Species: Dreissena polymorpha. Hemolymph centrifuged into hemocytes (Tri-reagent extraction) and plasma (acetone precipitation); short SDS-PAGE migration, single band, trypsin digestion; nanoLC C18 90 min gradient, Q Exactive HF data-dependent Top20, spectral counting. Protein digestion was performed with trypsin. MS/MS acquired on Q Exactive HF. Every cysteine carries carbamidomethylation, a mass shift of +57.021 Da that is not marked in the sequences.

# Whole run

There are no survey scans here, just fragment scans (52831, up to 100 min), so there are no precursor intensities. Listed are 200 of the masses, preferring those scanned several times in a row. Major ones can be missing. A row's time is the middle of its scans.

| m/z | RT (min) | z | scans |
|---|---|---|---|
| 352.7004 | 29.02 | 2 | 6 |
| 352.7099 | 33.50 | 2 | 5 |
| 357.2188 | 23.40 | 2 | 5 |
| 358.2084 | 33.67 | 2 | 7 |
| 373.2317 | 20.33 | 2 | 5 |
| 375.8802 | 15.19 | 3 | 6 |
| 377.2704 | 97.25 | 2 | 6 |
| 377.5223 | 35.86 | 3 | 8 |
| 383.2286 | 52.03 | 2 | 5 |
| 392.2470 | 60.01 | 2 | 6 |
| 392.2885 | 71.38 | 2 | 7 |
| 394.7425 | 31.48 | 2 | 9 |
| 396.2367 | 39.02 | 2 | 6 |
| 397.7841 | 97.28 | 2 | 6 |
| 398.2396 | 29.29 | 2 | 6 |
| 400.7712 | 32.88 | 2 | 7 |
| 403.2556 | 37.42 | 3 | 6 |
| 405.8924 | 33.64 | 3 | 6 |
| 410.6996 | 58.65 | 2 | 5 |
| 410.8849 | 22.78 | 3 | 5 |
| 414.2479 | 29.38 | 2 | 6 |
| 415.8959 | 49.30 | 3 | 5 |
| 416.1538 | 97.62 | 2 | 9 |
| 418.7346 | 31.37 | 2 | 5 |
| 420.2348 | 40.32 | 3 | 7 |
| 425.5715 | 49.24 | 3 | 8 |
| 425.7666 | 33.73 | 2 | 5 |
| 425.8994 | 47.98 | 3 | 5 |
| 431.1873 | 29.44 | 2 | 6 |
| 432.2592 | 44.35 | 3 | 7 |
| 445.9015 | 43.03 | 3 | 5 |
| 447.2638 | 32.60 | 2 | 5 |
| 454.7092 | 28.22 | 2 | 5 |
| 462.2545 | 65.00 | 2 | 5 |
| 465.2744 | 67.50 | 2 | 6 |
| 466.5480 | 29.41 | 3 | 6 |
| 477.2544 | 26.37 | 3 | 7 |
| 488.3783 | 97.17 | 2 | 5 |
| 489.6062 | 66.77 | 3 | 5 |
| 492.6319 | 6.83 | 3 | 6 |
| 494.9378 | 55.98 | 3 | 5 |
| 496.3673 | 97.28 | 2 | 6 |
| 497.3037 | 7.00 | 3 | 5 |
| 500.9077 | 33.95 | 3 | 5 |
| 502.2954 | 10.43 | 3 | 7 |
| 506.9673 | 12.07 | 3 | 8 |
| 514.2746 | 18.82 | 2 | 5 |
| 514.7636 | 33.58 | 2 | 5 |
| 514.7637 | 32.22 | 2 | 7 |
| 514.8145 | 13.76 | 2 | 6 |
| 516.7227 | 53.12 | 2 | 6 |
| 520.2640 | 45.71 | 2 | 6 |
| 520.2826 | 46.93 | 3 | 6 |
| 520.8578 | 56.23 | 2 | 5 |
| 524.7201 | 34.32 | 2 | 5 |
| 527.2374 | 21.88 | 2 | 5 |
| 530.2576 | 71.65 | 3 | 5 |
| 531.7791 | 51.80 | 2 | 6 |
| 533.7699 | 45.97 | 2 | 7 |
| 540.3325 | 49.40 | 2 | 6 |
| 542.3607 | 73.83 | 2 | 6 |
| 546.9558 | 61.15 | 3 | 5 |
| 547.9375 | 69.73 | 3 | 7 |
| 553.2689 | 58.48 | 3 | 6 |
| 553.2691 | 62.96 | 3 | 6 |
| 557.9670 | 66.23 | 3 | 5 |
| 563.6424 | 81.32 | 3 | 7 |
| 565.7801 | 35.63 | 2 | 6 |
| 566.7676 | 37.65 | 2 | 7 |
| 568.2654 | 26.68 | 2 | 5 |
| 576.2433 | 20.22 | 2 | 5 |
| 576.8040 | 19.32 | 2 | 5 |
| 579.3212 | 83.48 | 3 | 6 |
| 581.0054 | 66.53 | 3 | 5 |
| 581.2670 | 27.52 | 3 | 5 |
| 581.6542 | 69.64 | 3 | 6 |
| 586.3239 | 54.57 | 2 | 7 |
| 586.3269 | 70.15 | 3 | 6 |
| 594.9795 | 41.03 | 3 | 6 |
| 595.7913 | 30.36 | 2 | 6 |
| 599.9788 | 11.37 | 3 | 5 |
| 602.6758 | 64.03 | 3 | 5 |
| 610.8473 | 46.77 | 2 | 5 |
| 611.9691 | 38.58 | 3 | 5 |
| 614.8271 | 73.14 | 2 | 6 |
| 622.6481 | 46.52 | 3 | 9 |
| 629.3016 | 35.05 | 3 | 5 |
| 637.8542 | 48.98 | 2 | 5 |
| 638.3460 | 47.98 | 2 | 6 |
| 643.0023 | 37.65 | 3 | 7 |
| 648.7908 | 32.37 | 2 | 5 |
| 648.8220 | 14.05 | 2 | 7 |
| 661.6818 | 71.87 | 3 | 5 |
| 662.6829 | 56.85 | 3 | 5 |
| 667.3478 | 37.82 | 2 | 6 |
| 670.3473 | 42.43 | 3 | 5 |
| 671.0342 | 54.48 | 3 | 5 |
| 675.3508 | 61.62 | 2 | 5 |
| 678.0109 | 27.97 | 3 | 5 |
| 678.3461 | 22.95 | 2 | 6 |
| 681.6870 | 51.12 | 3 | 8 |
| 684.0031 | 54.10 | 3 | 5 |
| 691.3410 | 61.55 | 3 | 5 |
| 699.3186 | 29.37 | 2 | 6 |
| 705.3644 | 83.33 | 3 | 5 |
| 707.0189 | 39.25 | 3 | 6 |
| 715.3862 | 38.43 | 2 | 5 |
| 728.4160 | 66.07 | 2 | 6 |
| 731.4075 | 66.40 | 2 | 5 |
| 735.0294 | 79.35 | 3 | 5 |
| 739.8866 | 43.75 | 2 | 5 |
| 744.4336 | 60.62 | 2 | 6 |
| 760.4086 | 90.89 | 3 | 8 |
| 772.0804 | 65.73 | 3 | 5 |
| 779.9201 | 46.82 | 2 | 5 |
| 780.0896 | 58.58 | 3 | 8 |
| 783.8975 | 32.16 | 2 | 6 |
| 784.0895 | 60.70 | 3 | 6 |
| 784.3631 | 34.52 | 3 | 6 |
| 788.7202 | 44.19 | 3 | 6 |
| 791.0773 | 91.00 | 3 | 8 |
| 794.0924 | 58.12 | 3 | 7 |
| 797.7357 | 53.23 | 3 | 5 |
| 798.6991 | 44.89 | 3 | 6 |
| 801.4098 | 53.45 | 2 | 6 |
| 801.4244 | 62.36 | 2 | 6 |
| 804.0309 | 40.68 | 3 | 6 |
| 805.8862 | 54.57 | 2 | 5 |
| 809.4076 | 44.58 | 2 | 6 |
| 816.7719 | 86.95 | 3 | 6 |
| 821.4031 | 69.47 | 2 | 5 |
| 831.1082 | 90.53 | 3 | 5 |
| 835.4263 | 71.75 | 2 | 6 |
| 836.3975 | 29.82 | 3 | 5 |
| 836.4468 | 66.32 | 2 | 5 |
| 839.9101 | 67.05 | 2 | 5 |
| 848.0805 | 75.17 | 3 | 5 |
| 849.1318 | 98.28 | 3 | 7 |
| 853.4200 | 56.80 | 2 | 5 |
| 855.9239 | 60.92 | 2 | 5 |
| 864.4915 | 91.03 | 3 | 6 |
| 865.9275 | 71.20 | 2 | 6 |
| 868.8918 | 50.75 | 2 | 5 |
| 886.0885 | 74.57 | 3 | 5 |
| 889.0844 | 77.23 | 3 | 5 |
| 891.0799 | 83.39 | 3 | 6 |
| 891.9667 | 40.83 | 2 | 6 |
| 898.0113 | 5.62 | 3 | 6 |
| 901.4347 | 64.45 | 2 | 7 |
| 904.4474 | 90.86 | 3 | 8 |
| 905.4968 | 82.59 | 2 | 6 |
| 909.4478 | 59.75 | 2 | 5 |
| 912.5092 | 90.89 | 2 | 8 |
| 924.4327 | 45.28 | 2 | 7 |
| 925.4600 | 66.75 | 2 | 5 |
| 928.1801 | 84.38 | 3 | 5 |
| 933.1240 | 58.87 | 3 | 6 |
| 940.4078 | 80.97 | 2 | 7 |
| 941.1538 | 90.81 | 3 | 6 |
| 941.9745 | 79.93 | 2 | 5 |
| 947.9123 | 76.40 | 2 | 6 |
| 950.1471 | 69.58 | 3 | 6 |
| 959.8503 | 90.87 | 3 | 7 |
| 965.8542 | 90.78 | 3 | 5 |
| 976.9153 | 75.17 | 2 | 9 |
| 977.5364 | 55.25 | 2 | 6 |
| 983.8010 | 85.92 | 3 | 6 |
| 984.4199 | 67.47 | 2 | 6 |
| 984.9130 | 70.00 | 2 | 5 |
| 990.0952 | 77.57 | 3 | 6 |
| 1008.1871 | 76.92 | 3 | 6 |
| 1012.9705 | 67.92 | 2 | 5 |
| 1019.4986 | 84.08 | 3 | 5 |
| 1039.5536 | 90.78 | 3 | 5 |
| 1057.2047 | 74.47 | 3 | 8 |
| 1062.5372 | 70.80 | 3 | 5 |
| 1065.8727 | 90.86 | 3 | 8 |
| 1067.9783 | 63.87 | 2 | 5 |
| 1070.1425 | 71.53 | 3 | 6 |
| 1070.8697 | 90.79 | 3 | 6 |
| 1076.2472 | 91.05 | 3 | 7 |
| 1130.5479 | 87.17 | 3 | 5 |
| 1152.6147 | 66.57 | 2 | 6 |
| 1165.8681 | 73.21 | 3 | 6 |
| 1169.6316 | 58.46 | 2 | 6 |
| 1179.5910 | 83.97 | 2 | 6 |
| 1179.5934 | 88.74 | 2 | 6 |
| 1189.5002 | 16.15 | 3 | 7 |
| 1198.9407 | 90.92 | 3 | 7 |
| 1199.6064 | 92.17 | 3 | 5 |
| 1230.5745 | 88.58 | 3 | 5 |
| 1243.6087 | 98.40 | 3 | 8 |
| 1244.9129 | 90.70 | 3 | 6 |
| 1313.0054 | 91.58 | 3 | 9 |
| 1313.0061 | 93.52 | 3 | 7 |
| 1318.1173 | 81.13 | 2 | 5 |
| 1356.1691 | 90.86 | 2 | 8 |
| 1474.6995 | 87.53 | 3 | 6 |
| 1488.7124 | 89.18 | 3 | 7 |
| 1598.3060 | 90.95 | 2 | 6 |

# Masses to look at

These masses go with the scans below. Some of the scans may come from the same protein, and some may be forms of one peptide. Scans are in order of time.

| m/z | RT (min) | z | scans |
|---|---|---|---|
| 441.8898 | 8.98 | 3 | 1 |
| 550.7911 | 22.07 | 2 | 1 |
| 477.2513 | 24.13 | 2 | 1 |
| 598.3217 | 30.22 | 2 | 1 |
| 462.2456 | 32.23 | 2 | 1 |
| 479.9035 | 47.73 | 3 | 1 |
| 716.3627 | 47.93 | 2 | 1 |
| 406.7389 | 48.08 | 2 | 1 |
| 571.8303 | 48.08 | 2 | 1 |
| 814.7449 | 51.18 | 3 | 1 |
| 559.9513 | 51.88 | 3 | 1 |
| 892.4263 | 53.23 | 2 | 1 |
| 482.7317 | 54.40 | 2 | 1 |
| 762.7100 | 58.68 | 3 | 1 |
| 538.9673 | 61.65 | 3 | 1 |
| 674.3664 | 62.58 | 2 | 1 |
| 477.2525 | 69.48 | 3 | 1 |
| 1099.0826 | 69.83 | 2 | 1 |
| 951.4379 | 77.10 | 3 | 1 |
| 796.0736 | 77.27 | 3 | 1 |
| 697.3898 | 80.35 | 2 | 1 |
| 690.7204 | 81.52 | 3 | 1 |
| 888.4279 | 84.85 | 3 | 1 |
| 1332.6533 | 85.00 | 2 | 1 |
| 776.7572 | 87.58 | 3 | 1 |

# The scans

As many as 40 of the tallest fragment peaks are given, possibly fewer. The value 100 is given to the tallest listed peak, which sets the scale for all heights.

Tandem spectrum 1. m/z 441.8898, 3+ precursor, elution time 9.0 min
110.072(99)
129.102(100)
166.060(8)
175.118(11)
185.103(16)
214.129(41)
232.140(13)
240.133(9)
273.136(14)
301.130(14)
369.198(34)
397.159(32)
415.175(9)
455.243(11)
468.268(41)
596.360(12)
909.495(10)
Peptide matches: {"HYNPSEKVHGR": "99%"}
Peak annotations: 110.072 imm. H, 175.118 y1, 185.103 y3^2, 214.129 y2-18, 232.140 y2, 273.136 a2, 301.130 b2, 369.198 y3, 397.159 b3-18, 415.175 b3, 455.243 y8^2, 468.268 y4, 596.360 y5, 909.495 y8

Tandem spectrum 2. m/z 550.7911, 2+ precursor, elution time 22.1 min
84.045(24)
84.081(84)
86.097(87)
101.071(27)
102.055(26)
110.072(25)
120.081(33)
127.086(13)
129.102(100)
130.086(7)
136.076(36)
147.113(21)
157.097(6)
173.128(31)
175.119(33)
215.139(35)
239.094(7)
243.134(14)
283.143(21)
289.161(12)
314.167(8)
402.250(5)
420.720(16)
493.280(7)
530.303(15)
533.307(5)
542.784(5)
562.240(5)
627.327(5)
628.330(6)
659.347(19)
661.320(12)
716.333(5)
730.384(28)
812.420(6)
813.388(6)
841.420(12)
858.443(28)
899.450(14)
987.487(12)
Peptide matches: {"IEQAEQINR": "99%"}
Peak annotations: 84.045 imm. E-18, 86.097 imm. L/I, 101.071 imm. Q, 102.055 imm. E, 175.119 y1, 215.139 a2, 243.134 b2, 289.161 y2, 402.250 y3, 420.720 y7-18^2, 530.303 y4, 659.347 y5, 730.384 y6, 812.420 b7, 841.420 y7-17, 858.443 y7, 987.487 y8

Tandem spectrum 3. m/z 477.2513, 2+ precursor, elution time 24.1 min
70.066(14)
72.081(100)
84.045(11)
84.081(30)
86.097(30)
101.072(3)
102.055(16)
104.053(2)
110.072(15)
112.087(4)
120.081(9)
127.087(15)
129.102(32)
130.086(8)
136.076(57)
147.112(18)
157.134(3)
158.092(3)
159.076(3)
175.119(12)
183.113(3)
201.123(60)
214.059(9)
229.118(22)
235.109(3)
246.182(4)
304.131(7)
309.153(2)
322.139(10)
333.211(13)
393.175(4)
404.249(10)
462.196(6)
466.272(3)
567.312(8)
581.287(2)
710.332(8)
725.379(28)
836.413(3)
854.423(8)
Peptide matches: {"VESAYASVK": "99%"}
Peak annotations: 72.081 imm. V, 84.045 imm. E-18, 84.081 imm. K-17, 102.055 imm. E, 129.102 y1-18, 130.086 y1-17, 136.076 imm. Y, 147.112 y1, 159.076 int SA, 201.123 a2, 229.118 b2, 235.109 int AY, 246.182 y2, 322.139 int SAY, 333.211 y3, 393.175 int SAYA, 404.249 y4, 567.312 y5, 725.379 y7, 836.413 y8-18, 854.423 y8

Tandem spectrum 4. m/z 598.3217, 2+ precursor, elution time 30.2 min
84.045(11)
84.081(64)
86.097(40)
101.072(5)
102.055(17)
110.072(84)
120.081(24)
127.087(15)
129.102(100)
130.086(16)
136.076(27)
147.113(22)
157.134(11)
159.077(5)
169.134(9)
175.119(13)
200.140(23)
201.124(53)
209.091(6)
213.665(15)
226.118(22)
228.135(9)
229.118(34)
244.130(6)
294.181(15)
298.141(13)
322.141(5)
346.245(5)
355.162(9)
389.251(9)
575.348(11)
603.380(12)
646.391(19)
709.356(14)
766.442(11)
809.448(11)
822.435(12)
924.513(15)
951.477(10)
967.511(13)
Compared with scan 3, the neutral mass is about 242.14 Da heavier. Recurring here: scan 3's b2 and y1. Shifted by that mass: scan 3's y3 to 575.348 (y5 here), y4 to 646.391 (y6 here), y5 to 809.448 (y7 here), y7 to 967.511 (y9 here).
Peptide matches: {"VESAYASVK(carb)AK": "85%", "something else": "15%"}
Peak annotations: 84.045 imm. E-18, 84.081 imm. K-17, 102.055 imm. E, 129.102 y1-18, 130.086 y1-17, 136.076 imm. Y, 147.113 y1, 200.140 y2-18, 201.124 a2, 229.118 b2, 298.141 b3-18, 322.141 int SAY, 389.251 y3, 575.348 y5, 646.391 y6, 809.448 y7, 967.511 y9

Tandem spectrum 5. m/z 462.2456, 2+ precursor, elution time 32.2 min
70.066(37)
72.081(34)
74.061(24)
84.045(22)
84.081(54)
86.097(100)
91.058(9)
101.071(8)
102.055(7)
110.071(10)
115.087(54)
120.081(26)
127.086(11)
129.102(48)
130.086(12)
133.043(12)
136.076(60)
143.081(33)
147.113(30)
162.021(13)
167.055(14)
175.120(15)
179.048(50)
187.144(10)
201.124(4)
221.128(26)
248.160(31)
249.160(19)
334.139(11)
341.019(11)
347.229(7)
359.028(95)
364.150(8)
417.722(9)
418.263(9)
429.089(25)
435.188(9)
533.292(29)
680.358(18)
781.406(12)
Peptide matches: {"AATFDAVTK": "99%"}
Peak annotations: 72.081 imm. V, 74.061 imm. T, 84.081 imm. K-17, 115.087 a2, 120.081 imm. F, 129.102 y1-18, 130.086 y1-17, 143.081 b2, 147.113 y1, 201.124 y4-17^2, 248.160 y2, 334.139 int FDA, 347.229 y3, 364.150 int TFD, 417.722 y8-18^2, 418.263 y4, 435.188 int ATFD, 533.292 y5, 680.358 y6, 781.406 y7

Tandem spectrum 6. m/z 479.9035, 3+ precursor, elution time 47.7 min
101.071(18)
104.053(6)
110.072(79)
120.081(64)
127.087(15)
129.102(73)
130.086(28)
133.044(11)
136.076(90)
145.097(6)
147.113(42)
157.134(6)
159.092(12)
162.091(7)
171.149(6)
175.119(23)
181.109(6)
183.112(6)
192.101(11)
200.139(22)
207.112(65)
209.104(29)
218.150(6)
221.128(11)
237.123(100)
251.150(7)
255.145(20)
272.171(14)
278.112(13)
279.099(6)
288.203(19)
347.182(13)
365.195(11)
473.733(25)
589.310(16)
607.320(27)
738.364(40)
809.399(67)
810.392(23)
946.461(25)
Peptide matches: {"TYNIHAMSFTPR": "99%"}
Peak annotations: 104.053 imm. M, 110.072 imm. H, 120.081 imm. F, 136.076 imm. Y, 175.119 y1, 181.109 int HA-28, 209.104 int HA, 237.123 a2, 251.150 int IH, 255.145 y2-17, 272.171 y2, 278.112 int YN, 365.195 int NIH, 473.733 y8^2, 589.310 y5-18, 607.320 y5, 738.364 y6, 809.399 y7, 946.461 y8

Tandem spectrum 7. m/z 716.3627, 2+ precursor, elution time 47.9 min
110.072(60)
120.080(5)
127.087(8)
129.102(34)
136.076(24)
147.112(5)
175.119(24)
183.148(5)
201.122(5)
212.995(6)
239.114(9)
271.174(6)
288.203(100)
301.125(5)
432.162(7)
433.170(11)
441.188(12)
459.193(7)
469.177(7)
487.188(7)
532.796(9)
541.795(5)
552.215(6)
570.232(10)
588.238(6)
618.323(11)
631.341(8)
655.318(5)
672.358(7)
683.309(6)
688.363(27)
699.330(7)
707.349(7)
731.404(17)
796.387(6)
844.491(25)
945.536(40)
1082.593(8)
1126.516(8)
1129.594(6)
Peptide matches: {"EGYHTLLNTDIR": "99%"}
Peak annotations: 110.072 imm. H, 136.076 imm. Y, 175.119 y1, 239.114 int HT, 271.174 y2-17, 288.203 y2, 469.177 b4-18, 487.188 b4, 532.796 y9-18^2, 541.795 y9^2, 570.232 b5-18, 588.238 b5, 618.323 y5, 683.309 b6-18, 707.349 prec-18^2, 731.404 y6, 796.387 b7-18, 844.491 y7, 945.536 y8, 1082.593 y9, 1126.516 b10-18

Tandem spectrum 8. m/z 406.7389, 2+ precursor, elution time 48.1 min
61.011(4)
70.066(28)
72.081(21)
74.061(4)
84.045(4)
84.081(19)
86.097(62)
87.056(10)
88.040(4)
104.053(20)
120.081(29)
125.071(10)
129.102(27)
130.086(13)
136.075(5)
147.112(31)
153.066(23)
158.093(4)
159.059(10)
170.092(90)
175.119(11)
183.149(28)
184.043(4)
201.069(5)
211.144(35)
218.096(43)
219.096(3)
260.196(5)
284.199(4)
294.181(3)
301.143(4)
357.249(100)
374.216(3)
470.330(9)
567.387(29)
Peptide matches: {"NMPLPLK": "98%"}
Peak annotations: 70.066 imm. P, 84.081 imm. K-17, 86.097 imm. L/I, 87.056 a1, 104.053 imm. M, 129.102 y1-18, 130.086 y1-17, 147.112 y1, 183.149 int PL-28, 211.144 int PL, 218.096 a2, 260.196 y2, 284.199 y5^2, 357.249 y3, 470.330 y4, 567.387 y5

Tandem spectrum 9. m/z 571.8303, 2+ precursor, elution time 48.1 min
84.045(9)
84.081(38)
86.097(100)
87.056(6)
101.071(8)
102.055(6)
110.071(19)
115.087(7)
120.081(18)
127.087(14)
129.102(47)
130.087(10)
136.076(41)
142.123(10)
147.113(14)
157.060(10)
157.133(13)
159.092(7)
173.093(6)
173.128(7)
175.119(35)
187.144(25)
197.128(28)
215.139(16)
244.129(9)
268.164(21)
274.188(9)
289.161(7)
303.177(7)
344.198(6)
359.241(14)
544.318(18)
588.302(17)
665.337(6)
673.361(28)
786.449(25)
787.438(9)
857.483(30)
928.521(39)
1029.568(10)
Peptide matches: {"LTAALEQLQR": "99%"}
Peak annotations: 84.045 imm. E-18, 86.097 imm. L/I, 101.071 imm. Q, 102.055 imm. E, 173.093 int TA, 175.119 y1, 187.144 a2, 197.128 b2-18, 215.139 b2, 244.129 int TAA, 268.164 b3-18, 303.177 y2, 544.318 y4, 673.361 y5, 786.449 y6, 857.483 y7, 928.521 y8, 1029.568 y9

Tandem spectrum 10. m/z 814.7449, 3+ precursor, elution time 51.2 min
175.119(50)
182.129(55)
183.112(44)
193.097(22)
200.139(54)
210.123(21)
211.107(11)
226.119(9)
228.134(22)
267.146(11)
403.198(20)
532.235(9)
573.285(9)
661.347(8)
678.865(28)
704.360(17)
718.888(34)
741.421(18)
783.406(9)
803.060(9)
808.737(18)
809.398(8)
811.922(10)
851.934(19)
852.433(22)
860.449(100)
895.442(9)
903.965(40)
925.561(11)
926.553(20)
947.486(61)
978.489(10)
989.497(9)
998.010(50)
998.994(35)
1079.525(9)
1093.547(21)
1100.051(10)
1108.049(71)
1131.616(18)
Peptide matches: {"QVGYTSSPGEGGIVNFKEFNRR": "90%"}
Peak annotations: 175.119 y1, 200.139 a2, 210.123 b2-18, 211.107 b2-17, 228.134 b2, 267.146 b3-18, 532.235 b5-17, 718.888 y12^2, 783.406 y13^2, 808.737 prec-18^3, 811.922 y14^2, 851.934 y15-17^2, 852.433 y15-17^2 M+1, 860.449 y15^2, 895.442 y16-17^2, 903.965 y16^2, 947.486 y17^2, 989.497 y18-17^2, 998.010 y18^2, 1079.525 y19^2, 1093.547 y8-17, 1108.049 y20^2

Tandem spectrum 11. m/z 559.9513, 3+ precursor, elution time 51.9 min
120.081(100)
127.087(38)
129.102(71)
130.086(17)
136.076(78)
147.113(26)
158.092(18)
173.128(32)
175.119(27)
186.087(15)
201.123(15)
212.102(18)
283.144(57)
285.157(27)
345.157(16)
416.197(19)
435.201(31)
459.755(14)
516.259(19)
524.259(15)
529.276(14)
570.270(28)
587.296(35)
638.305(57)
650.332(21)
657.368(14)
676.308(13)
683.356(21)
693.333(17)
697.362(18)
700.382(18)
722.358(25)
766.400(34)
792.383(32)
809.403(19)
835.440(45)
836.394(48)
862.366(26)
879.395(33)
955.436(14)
Peptide matches: unassigned

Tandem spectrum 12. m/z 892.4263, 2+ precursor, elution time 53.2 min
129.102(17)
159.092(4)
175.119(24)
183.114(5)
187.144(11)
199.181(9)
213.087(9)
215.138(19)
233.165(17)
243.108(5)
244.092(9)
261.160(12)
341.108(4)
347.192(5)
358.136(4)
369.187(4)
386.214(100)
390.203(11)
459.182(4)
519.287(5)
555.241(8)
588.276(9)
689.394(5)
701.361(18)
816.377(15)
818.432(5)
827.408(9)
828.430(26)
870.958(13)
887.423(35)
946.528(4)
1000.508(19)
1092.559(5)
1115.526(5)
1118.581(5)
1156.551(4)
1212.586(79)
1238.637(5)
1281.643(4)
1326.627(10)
Peptide matches: {"LTDQNPDIADLSDPNR": "99%"}
Peak annotations: 175.119 y1, 187.144 a2, 213.087 int PD, 215.138 b2, 243.108 int QN, 244.092 int DQ, 358.136 int DQN, 369.187 y3-17, 386.214 y3, 459.182 int TDQN, 555.241 b5-17, 588.276 y5, 701.361 y6, 816.377 y7, 887.423 y8, 1000.508 y9, 1115.526 y10, 1212.586 y11, 1326.627 y12

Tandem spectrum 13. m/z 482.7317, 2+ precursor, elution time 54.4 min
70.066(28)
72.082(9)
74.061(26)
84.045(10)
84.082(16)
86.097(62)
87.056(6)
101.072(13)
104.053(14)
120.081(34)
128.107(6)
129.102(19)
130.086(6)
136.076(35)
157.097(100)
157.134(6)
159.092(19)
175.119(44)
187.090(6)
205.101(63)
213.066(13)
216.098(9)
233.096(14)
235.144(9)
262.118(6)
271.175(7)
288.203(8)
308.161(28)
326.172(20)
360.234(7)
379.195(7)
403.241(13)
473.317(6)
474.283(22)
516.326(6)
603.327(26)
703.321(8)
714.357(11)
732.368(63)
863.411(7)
Peptide matches: {"TMEEWLR": "99%"}
Peak annotations: 74.061 a1, 84.045 imm. E-18, 86.097 imm. L/I, 104.053 imm. M, 159.092 imm. W, 175.119 y1, 205.101 a2, 233.096 b2, 271.175 y2-17, 288.203 y2, 474.283 y3, 603.327 y4, 714.357 y5-18, 732.368 y5, 863.411 y6

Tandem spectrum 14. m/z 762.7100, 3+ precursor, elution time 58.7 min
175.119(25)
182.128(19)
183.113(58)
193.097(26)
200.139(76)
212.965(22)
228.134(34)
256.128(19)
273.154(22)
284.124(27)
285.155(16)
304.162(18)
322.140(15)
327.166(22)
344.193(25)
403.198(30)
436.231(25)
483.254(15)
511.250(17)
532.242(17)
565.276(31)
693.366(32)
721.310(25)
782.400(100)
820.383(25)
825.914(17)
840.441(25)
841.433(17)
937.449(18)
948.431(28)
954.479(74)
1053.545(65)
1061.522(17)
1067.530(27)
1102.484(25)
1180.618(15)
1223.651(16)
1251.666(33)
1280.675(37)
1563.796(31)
Against scan 10, this peptide measures about 156.10 Da lighter. Shared peaks include that scan's b2 and y1. Shifted by that mass, divided by the ion's charge: scan 10's y15^2 to 782.400 (y14^2 here), y16^2 to 825.914 (y15^2 here).
Peptide matches: {"QVGYTSSPGEGGIVNFKEFNR": "99%"}
Peak annotations: 175.119 y1, 200.139 a2, 228.134 b2, 284.124 int PGE, 285.155 b3, 322.140 int GYT, 436.231 y3, 511.250 int PGEGGI, 532.242 b5-17, 565.276 y4, 693.366 y5, 782.400 y14^2, 820.383 b8, 825.914 y15^2, 840.441 y6, 937.449 y7-17, 954.479 y7, 1053.545 y8, 1102.484 b12-18, 1223.651 y10, 1280.675 y11, 1563.796 y14

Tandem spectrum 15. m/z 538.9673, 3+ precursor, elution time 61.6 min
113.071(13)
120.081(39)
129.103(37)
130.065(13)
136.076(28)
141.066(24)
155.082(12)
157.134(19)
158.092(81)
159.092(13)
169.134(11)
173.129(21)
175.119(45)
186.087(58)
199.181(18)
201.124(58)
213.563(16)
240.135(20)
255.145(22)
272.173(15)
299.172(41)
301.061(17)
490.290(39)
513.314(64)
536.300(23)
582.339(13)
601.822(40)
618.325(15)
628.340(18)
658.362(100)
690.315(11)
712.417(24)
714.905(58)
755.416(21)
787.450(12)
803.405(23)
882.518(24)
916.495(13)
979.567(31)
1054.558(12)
Peptide matches: no reliable match

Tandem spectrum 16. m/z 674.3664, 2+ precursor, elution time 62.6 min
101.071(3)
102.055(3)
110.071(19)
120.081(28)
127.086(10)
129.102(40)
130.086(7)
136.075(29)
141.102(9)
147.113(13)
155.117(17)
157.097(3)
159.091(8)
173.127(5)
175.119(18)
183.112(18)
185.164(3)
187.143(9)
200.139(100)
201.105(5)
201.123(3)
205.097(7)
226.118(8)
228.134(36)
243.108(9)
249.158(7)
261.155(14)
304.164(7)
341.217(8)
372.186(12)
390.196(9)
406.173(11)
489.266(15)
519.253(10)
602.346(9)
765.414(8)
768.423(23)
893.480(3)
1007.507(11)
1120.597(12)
Peptide matches: {"NILNQYLVENK": "99%"}
Peak annotations: 101.071 imm. Q, 102.055 imm. E, 129.102 y1-18, 130.086 y1-17, 136.075 imm. Y, 147.113 y1, 200.139 a2, 228.134 b2, 243.108 int NQ, 261.155 y2, 341.217 b3, 372.186 y3-18, 390.196 y3, 406.173 int NQY, 489.266 y4, 519.253 int LNQY, 602.346 y5, 765.414 y6, 1007.507 y8, 1120.597 y9

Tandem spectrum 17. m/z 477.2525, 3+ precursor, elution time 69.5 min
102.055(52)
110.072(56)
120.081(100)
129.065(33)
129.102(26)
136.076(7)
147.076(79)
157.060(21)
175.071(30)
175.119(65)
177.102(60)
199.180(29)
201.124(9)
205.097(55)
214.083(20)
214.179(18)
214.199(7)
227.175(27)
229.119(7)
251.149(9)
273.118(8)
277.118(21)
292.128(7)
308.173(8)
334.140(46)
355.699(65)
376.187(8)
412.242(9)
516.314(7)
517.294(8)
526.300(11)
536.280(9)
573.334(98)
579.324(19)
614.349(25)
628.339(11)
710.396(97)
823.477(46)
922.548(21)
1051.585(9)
Peptide matches: {"SSGFEVIHGLLDR": "99%"}
Peak annotations: 102.055 imm. E, 110.072 imm. H, 120.081 imm. F, 147.076 a2, 157.060 b2-18, 175.071 b2, 175.119 y1, 177.102 int GF-28, 199.180 int LL-28, 201.124 int EV-28, 205.097 int GF, 214.083 b3-18, 227.175 int LL, 229.119 int EV, 251.149 int IH, 273.118 y2-17, 277.118 int FE, 292.128 int SGF, 308.173 int IHG, 334.140 int GFE, 355.699 y6^2, 376.187 int FEV, 412.242 y7^2, 516.314 y4, 517.294 y9-18^2, 526.300 y9^2, 573.334 y5, 628.339 y11^2, 710.396 y6, 823.477 y7, 922.548 y8, 1051.585 y9

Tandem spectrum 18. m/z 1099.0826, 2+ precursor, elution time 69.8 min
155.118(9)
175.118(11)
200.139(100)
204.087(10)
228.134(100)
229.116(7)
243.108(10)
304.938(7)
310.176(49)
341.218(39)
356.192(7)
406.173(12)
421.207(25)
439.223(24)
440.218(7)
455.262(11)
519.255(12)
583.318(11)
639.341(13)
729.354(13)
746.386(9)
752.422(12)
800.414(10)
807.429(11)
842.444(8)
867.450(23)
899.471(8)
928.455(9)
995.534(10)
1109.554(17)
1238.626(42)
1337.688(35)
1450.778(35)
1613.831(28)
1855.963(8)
Peptide matches: {"NILNQYLVENKDLTVEYK at M+1": "99%"}
Peak annotations: 200.139 a2, 228.134 b2, 243.108 int NQ, 310.176 y2, 341.218 b3, 356.192 int LNQ, 406.173 int NQY, 421.207 y3-18, 439.223 y3, 455.262 b4, 519.255 int LNQY, 583.318 b5, 639.341 y5, 729.354 b6-17, 746.386 b6, 752.422 y6, 807.429 y13^2, 842.444 b7-17, 867.450 y7, 995.534 y8, 1238.626 y10, 1337.688 y11, 1450.778 y12, 1613.831 y13, 1855.963 y15

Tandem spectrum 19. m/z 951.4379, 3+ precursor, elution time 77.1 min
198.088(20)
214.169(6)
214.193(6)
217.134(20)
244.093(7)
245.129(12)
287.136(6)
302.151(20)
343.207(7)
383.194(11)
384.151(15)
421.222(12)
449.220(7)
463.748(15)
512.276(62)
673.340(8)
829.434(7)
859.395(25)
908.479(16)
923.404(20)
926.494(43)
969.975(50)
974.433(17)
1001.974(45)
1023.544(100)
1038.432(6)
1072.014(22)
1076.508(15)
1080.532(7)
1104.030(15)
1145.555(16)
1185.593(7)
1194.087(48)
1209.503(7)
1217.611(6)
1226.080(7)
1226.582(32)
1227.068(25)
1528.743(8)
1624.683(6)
Peptide matches: {"GTGADPFGFPTLVRPWDDGSNSM(ox)ANAR": "60%", "something else": "40%"}
Peak annotations: 198.088 b3-18, 287.136 b4, 384.151 b5-18, 923.404 y9, 969.975 y18-64^2, 974.433 y10-64, 1001.974 y18^2, 1038.432 y10, 1104.030 y20^2, 1194.087 y22-64^2, 1226.080 y22^2

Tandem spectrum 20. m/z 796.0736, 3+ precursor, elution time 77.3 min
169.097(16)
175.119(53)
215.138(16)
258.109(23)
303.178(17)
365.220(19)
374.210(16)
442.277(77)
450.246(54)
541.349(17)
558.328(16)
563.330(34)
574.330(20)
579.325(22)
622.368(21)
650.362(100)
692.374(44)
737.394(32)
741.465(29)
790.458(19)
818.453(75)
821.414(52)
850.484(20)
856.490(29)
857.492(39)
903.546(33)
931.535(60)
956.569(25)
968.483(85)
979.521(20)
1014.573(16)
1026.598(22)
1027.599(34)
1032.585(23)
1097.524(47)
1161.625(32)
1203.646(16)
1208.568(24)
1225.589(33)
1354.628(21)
Peptide matches: {"RPEPVAPALTEQEFEEIFQR": "99%"}
Peak annotations: 169.097 int AP, 175.119 y1, 215.138 int LT, 258.109 int EQ, 303.178 y2, 365.220 int PVAP, 374.210 b7^2, 450.246 y3, 563.330 y4, 579.325 b5, 622.368 a6, 650.362 b6, 692.374 y5, 790.458 a8, 818.453 b8, 821.414 y6, 903.546 a9, 931.535 b9, 968.483 y7, 1014.573 b10-18, 1032.585 b10, 1097.524 y8, 1161.625 b11, 1208.568 y9-17, 1225.589 y9, 1354.628 y10

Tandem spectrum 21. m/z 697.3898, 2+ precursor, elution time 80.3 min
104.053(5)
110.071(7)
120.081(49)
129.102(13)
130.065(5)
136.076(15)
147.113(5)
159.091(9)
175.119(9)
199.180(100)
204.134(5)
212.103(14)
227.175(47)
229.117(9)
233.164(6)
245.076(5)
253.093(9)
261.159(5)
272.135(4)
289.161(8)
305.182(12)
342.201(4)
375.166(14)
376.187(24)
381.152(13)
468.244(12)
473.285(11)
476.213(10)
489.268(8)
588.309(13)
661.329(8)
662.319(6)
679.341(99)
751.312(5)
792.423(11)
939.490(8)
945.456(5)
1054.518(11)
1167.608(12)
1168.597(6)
Peptide matches: {"LILDFIPNYTGK": "99%"}
Peak annotations: 120.081 imm. F, 129.102 y1-18, 136.076 imm. Y, 147.113 y1, 199.180 a2, 204.134 y2, 212.103 int PN, 227.175 b2, 229.117 int LD, 233.164 int FI-28, 261.159 int FI, 305.182 y3, 342.201 int ILD, 375.166 int PNY, 376.187 int LDF, 468.244 y4, 476.213 int PNYT, 489.268 int ILDF, 661.329 y6-18, 662.319 y6-17, 679.341 y6, 792.423 y7, 939.490 y8, 1054.518 y9, 1167.608 y10

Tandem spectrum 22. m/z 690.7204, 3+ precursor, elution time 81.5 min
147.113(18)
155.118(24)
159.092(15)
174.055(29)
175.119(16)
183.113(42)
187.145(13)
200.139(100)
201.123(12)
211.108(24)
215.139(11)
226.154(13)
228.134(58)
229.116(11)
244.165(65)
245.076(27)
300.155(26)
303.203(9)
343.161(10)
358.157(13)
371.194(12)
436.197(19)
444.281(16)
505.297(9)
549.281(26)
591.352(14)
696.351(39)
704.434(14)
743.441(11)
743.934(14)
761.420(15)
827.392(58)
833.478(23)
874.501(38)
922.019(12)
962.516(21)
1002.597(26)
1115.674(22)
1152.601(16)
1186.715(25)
Peptide matches: {"NLDEIADLALKLQQTTGVK": "99%"}
Peak annotations: 147.113 y1, 200.139 a2, 211.108 b2-17, 228.134 b2, 245.076 int DE, 300.155 int IAD, 303.203 y3, 343.161 b3, 371.194 int ADLA, 505.297 y5, 743.441 y14^2, 761.420 y7, 874.501 y8, 922.019 y17^2, 962.516 b18^2, 1002.597 y9, 1115.674 y10, 1186.715 y11

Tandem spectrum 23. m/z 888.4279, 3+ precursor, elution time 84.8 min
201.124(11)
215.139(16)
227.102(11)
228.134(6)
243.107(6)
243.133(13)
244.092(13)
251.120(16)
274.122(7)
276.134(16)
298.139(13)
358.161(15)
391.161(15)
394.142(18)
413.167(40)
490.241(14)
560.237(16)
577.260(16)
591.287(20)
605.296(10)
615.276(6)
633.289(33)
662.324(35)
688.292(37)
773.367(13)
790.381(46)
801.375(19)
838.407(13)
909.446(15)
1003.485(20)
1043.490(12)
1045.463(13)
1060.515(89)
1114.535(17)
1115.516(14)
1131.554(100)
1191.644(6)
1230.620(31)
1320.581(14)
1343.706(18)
Peptide matches: {"LEDAGFPEADFQLVAGNVQATWER": "99%"}
Peak annotations: 215.139 a2, 227.102 int PE, 228.134 int VQ, 243.107 int AGN, 243.133 b2, 244.092 int DAG, 276.134 int FQ, 298.139 int PEA, 358.161 b3, 391.161 int DFQ, 413.167 int PEAD, 490.241 y3, 560.237 int PEADF, 591.287 y4, 605.296 a6, 615.276 b6-18, 633.289 b6, 662.324 y5, 688.292 int PEADFQ, 790.381 y6, 1003.485 y8, 1043.490 y9-17, 1060.515 y9, 1114.535 y10-17, 1131.554 y10, 1230.620 y11, 1320.581 b12, 1343.706 y12

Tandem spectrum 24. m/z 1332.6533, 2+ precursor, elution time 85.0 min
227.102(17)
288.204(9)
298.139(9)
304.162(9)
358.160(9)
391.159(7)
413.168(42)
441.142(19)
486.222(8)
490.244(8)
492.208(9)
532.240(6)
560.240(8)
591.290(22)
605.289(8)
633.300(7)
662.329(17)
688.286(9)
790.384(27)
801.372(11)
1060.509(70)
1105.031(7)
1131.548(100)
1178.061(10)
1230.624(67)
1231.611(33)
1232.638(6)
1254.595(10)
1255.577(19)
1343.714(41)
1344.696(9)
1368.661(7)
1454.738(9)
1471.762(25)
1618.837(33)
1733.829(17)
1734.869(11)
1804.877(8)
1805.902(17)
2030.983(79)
Peptide matches: {"LEDAGFPEADFQLVAGNVQATWER at M+1": "90%"}
Peak annotations: 227.102 int PE, 298.139 int PEA, 304.162 y2, 358.160 b3, 391.159 int DFQ, 413.168 int PEAD, 486.222 b5, 490.244 y3, 560.240 int PEADF, 591.290 y4, 605.289 a6, 633.300 b6, 662.329 y5, 790.384 y6, 1060.509 y9, 1131.548 y10, 1230.624 y11, 1343.714 y12, 1454.738 y13-17, 1471.762 y13, 1618.837 y14, 1733.829 y15, 1804.877 y16, 2030.983 y18

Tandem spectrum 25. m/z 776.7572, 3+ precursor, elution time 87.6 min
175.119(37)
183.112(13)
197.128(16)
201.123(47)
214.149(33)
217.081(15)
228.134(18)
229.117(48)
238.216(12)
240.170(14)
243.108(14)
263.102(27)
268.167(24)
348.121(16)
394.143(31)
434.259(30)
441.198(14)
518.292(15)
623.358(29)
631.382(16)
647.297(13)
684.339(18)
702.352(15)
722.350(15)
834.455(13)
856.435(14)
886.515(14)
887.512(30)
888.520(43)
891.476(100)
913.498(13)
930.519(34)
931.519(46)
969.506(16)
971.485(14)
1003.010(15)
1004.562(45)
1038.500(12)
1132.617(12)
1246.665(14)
Peptide matches: {"QISEMLPGILNQLGAESLSSLK": "90%"}
Peak annotations: 268.167 int LPG, 348.121 int SEM, 434.259 y4, 441.198 b4-17, 684.339 b6-18, 702.352 b6, 834.455 y8, 891.476 y9, 969.506 b9, 1004.562 y10, 1132.617 y11, 1246.665 y12

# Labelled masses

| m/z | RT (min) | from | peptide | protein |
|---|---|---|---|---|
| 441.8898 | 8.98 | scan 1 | HYNPSEKVHGR | Xylose isomerase (A0A9D4E4B6) |
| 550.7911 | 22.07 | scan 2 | IEQAEQINR | Mitochondria-eating protein (A0A9D4HCR6) |
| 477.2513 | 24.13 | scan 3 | VESAYASVK | Tumor protein D54 (A0A9D3Z1V7) |
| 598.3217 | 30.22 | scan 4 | VESAYASVK(carb)AK | Tumor protein D54 (A0A9D3Z1V7) |
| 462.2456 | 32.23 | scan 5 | AATFDAVTK | Ras-related protein Rab (A0A9D4IAJ9) |
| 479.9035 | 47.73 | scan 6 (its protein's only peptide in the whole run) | TYNIHAMSFTPR | L-threonine 3-dehydrogenase, mitochondrial (A0A9D3Y9I8) (rests on one peptide) |
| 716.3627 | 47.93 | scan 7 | EGYHTLLNTDIR | Xylose isomerase (A0A9D4E4B6) |
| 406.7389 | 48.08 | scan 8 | NMPLPLK | Phenylalanyl tRNA synthetase beta chain core domain-containing protein (A0A9D4H7U7) |
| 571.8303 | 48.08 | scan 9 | LTAALEQLQR | Huntingtin interacting protein 1 (A0A9D4N3U3) |
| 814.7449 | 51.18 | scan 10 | QVGYTSSPGEGGIVNFKEFNRR | Translocon-associated protein subunit beta (A0A9D4KIL4) |
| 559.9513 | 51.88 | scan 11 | unassigned | - |
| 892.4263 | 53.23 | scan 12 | LTDQNPDIADLSDPNR | Mitochondria-eating protein (A0A9D4HCR6) |
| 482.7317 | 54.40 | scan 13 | TMEEWLR | Xylose isomerase (A0A9D4E4B6) |
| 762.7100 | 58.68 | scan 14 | QVGYTSSPGEGGIVNFKEFNR | Translocon-associated protein subunit beta (A0A9D4KIL4) |
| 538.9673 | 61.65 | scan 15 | unassigned | - |
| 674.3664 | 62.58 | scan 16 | NILNQYLVENK | Translocon-associated protein subunit beta (A0A9D4KIL4) |
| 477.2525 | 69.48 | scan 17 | SSGFEVIHGLLDR | Phenylalanyl tRNA synthetase beta chain core domain-containing protein (A0A9D4H7U7) |
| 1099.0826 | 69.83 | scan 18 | NILNQYLVENKDLTVEYK at M+1 | Translocon-associated protein subunit beta (A0A9D4KIL4) |
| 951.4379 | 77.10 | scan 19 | GTGADPFGFPTLVRPWDDGSNSM(ox)ANAR (uncertain) | Xylose isomerase (A0A9D4E4B6), if the peptide is right |
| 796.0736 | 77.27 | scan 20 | RPEPVAPALTEQEFEEIFQR | Cleavage and polyadenylation specificity factor subunit 6 (A0A9D4N3H5) |
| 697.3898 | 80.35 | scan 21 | LILDFIPNYTGK | Glycosyl hydrolase family 13 catalytic domain-containing protein (A0A9D4R7K3) |
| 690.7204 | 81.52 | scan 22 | NLDEIADLALKLQQTTGVK | Xylose isomerase (A0A9D4E4B6) |
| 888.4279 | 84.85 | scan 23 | LEDAGFPEADFQLVAGNVQATWER | Translocon-associated protein subunit beta (A0A9D4KIL4) |
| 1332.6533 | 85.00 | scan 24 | LEDAGFPEADFQLVAGNVQATWER at M+1 | Translocon-associated protein subunit beta (A0A9D4KIL4) |
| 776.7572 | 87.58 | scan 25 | QISEMLPGILNQLGAESLSSLK | Transcription factor BTF3 (A0A9D3Y508) |

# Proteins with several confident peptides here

- Scans 1, 7, 13 and 22: 4 peptides of Xylose isomerase (DPMN_174954, A0A9D4E4B6). These scans cover residues 51-68, 143-161 and 217-228 of its 301 residues. Scan 19 may belong here too.
- Scans 2 and 12: 2 peptides of Mitochondria-eating protein (DPMN_104258, A0A9D4HCR6). These scans cover residues 23-31 and 129-144 of its 354 residues.
- Scans 3 and 4: 2 peptides of Tumor protein D54 (DPMN_069809, A0A9D3Z1V7). These scans cover residues 169-179 of its 216 residues.
- Scans 8 and 17: 2 peptides of Phenylalanyl tRNA synthetase beta chain core domain-containing protein (DPMN_130578, A0A9D4H7U7). These scans cover residues 68-74 and 106-118 of its 190 residues.
- Scans 10, 14, 16, 18, 23 and 24: 5 peptides of Translocon-associated protein subunit beta (DPMN_114027, A0A9D4KIL4). These scans cover residues 33-50, 64-87 and 127-148 of its 188 residues.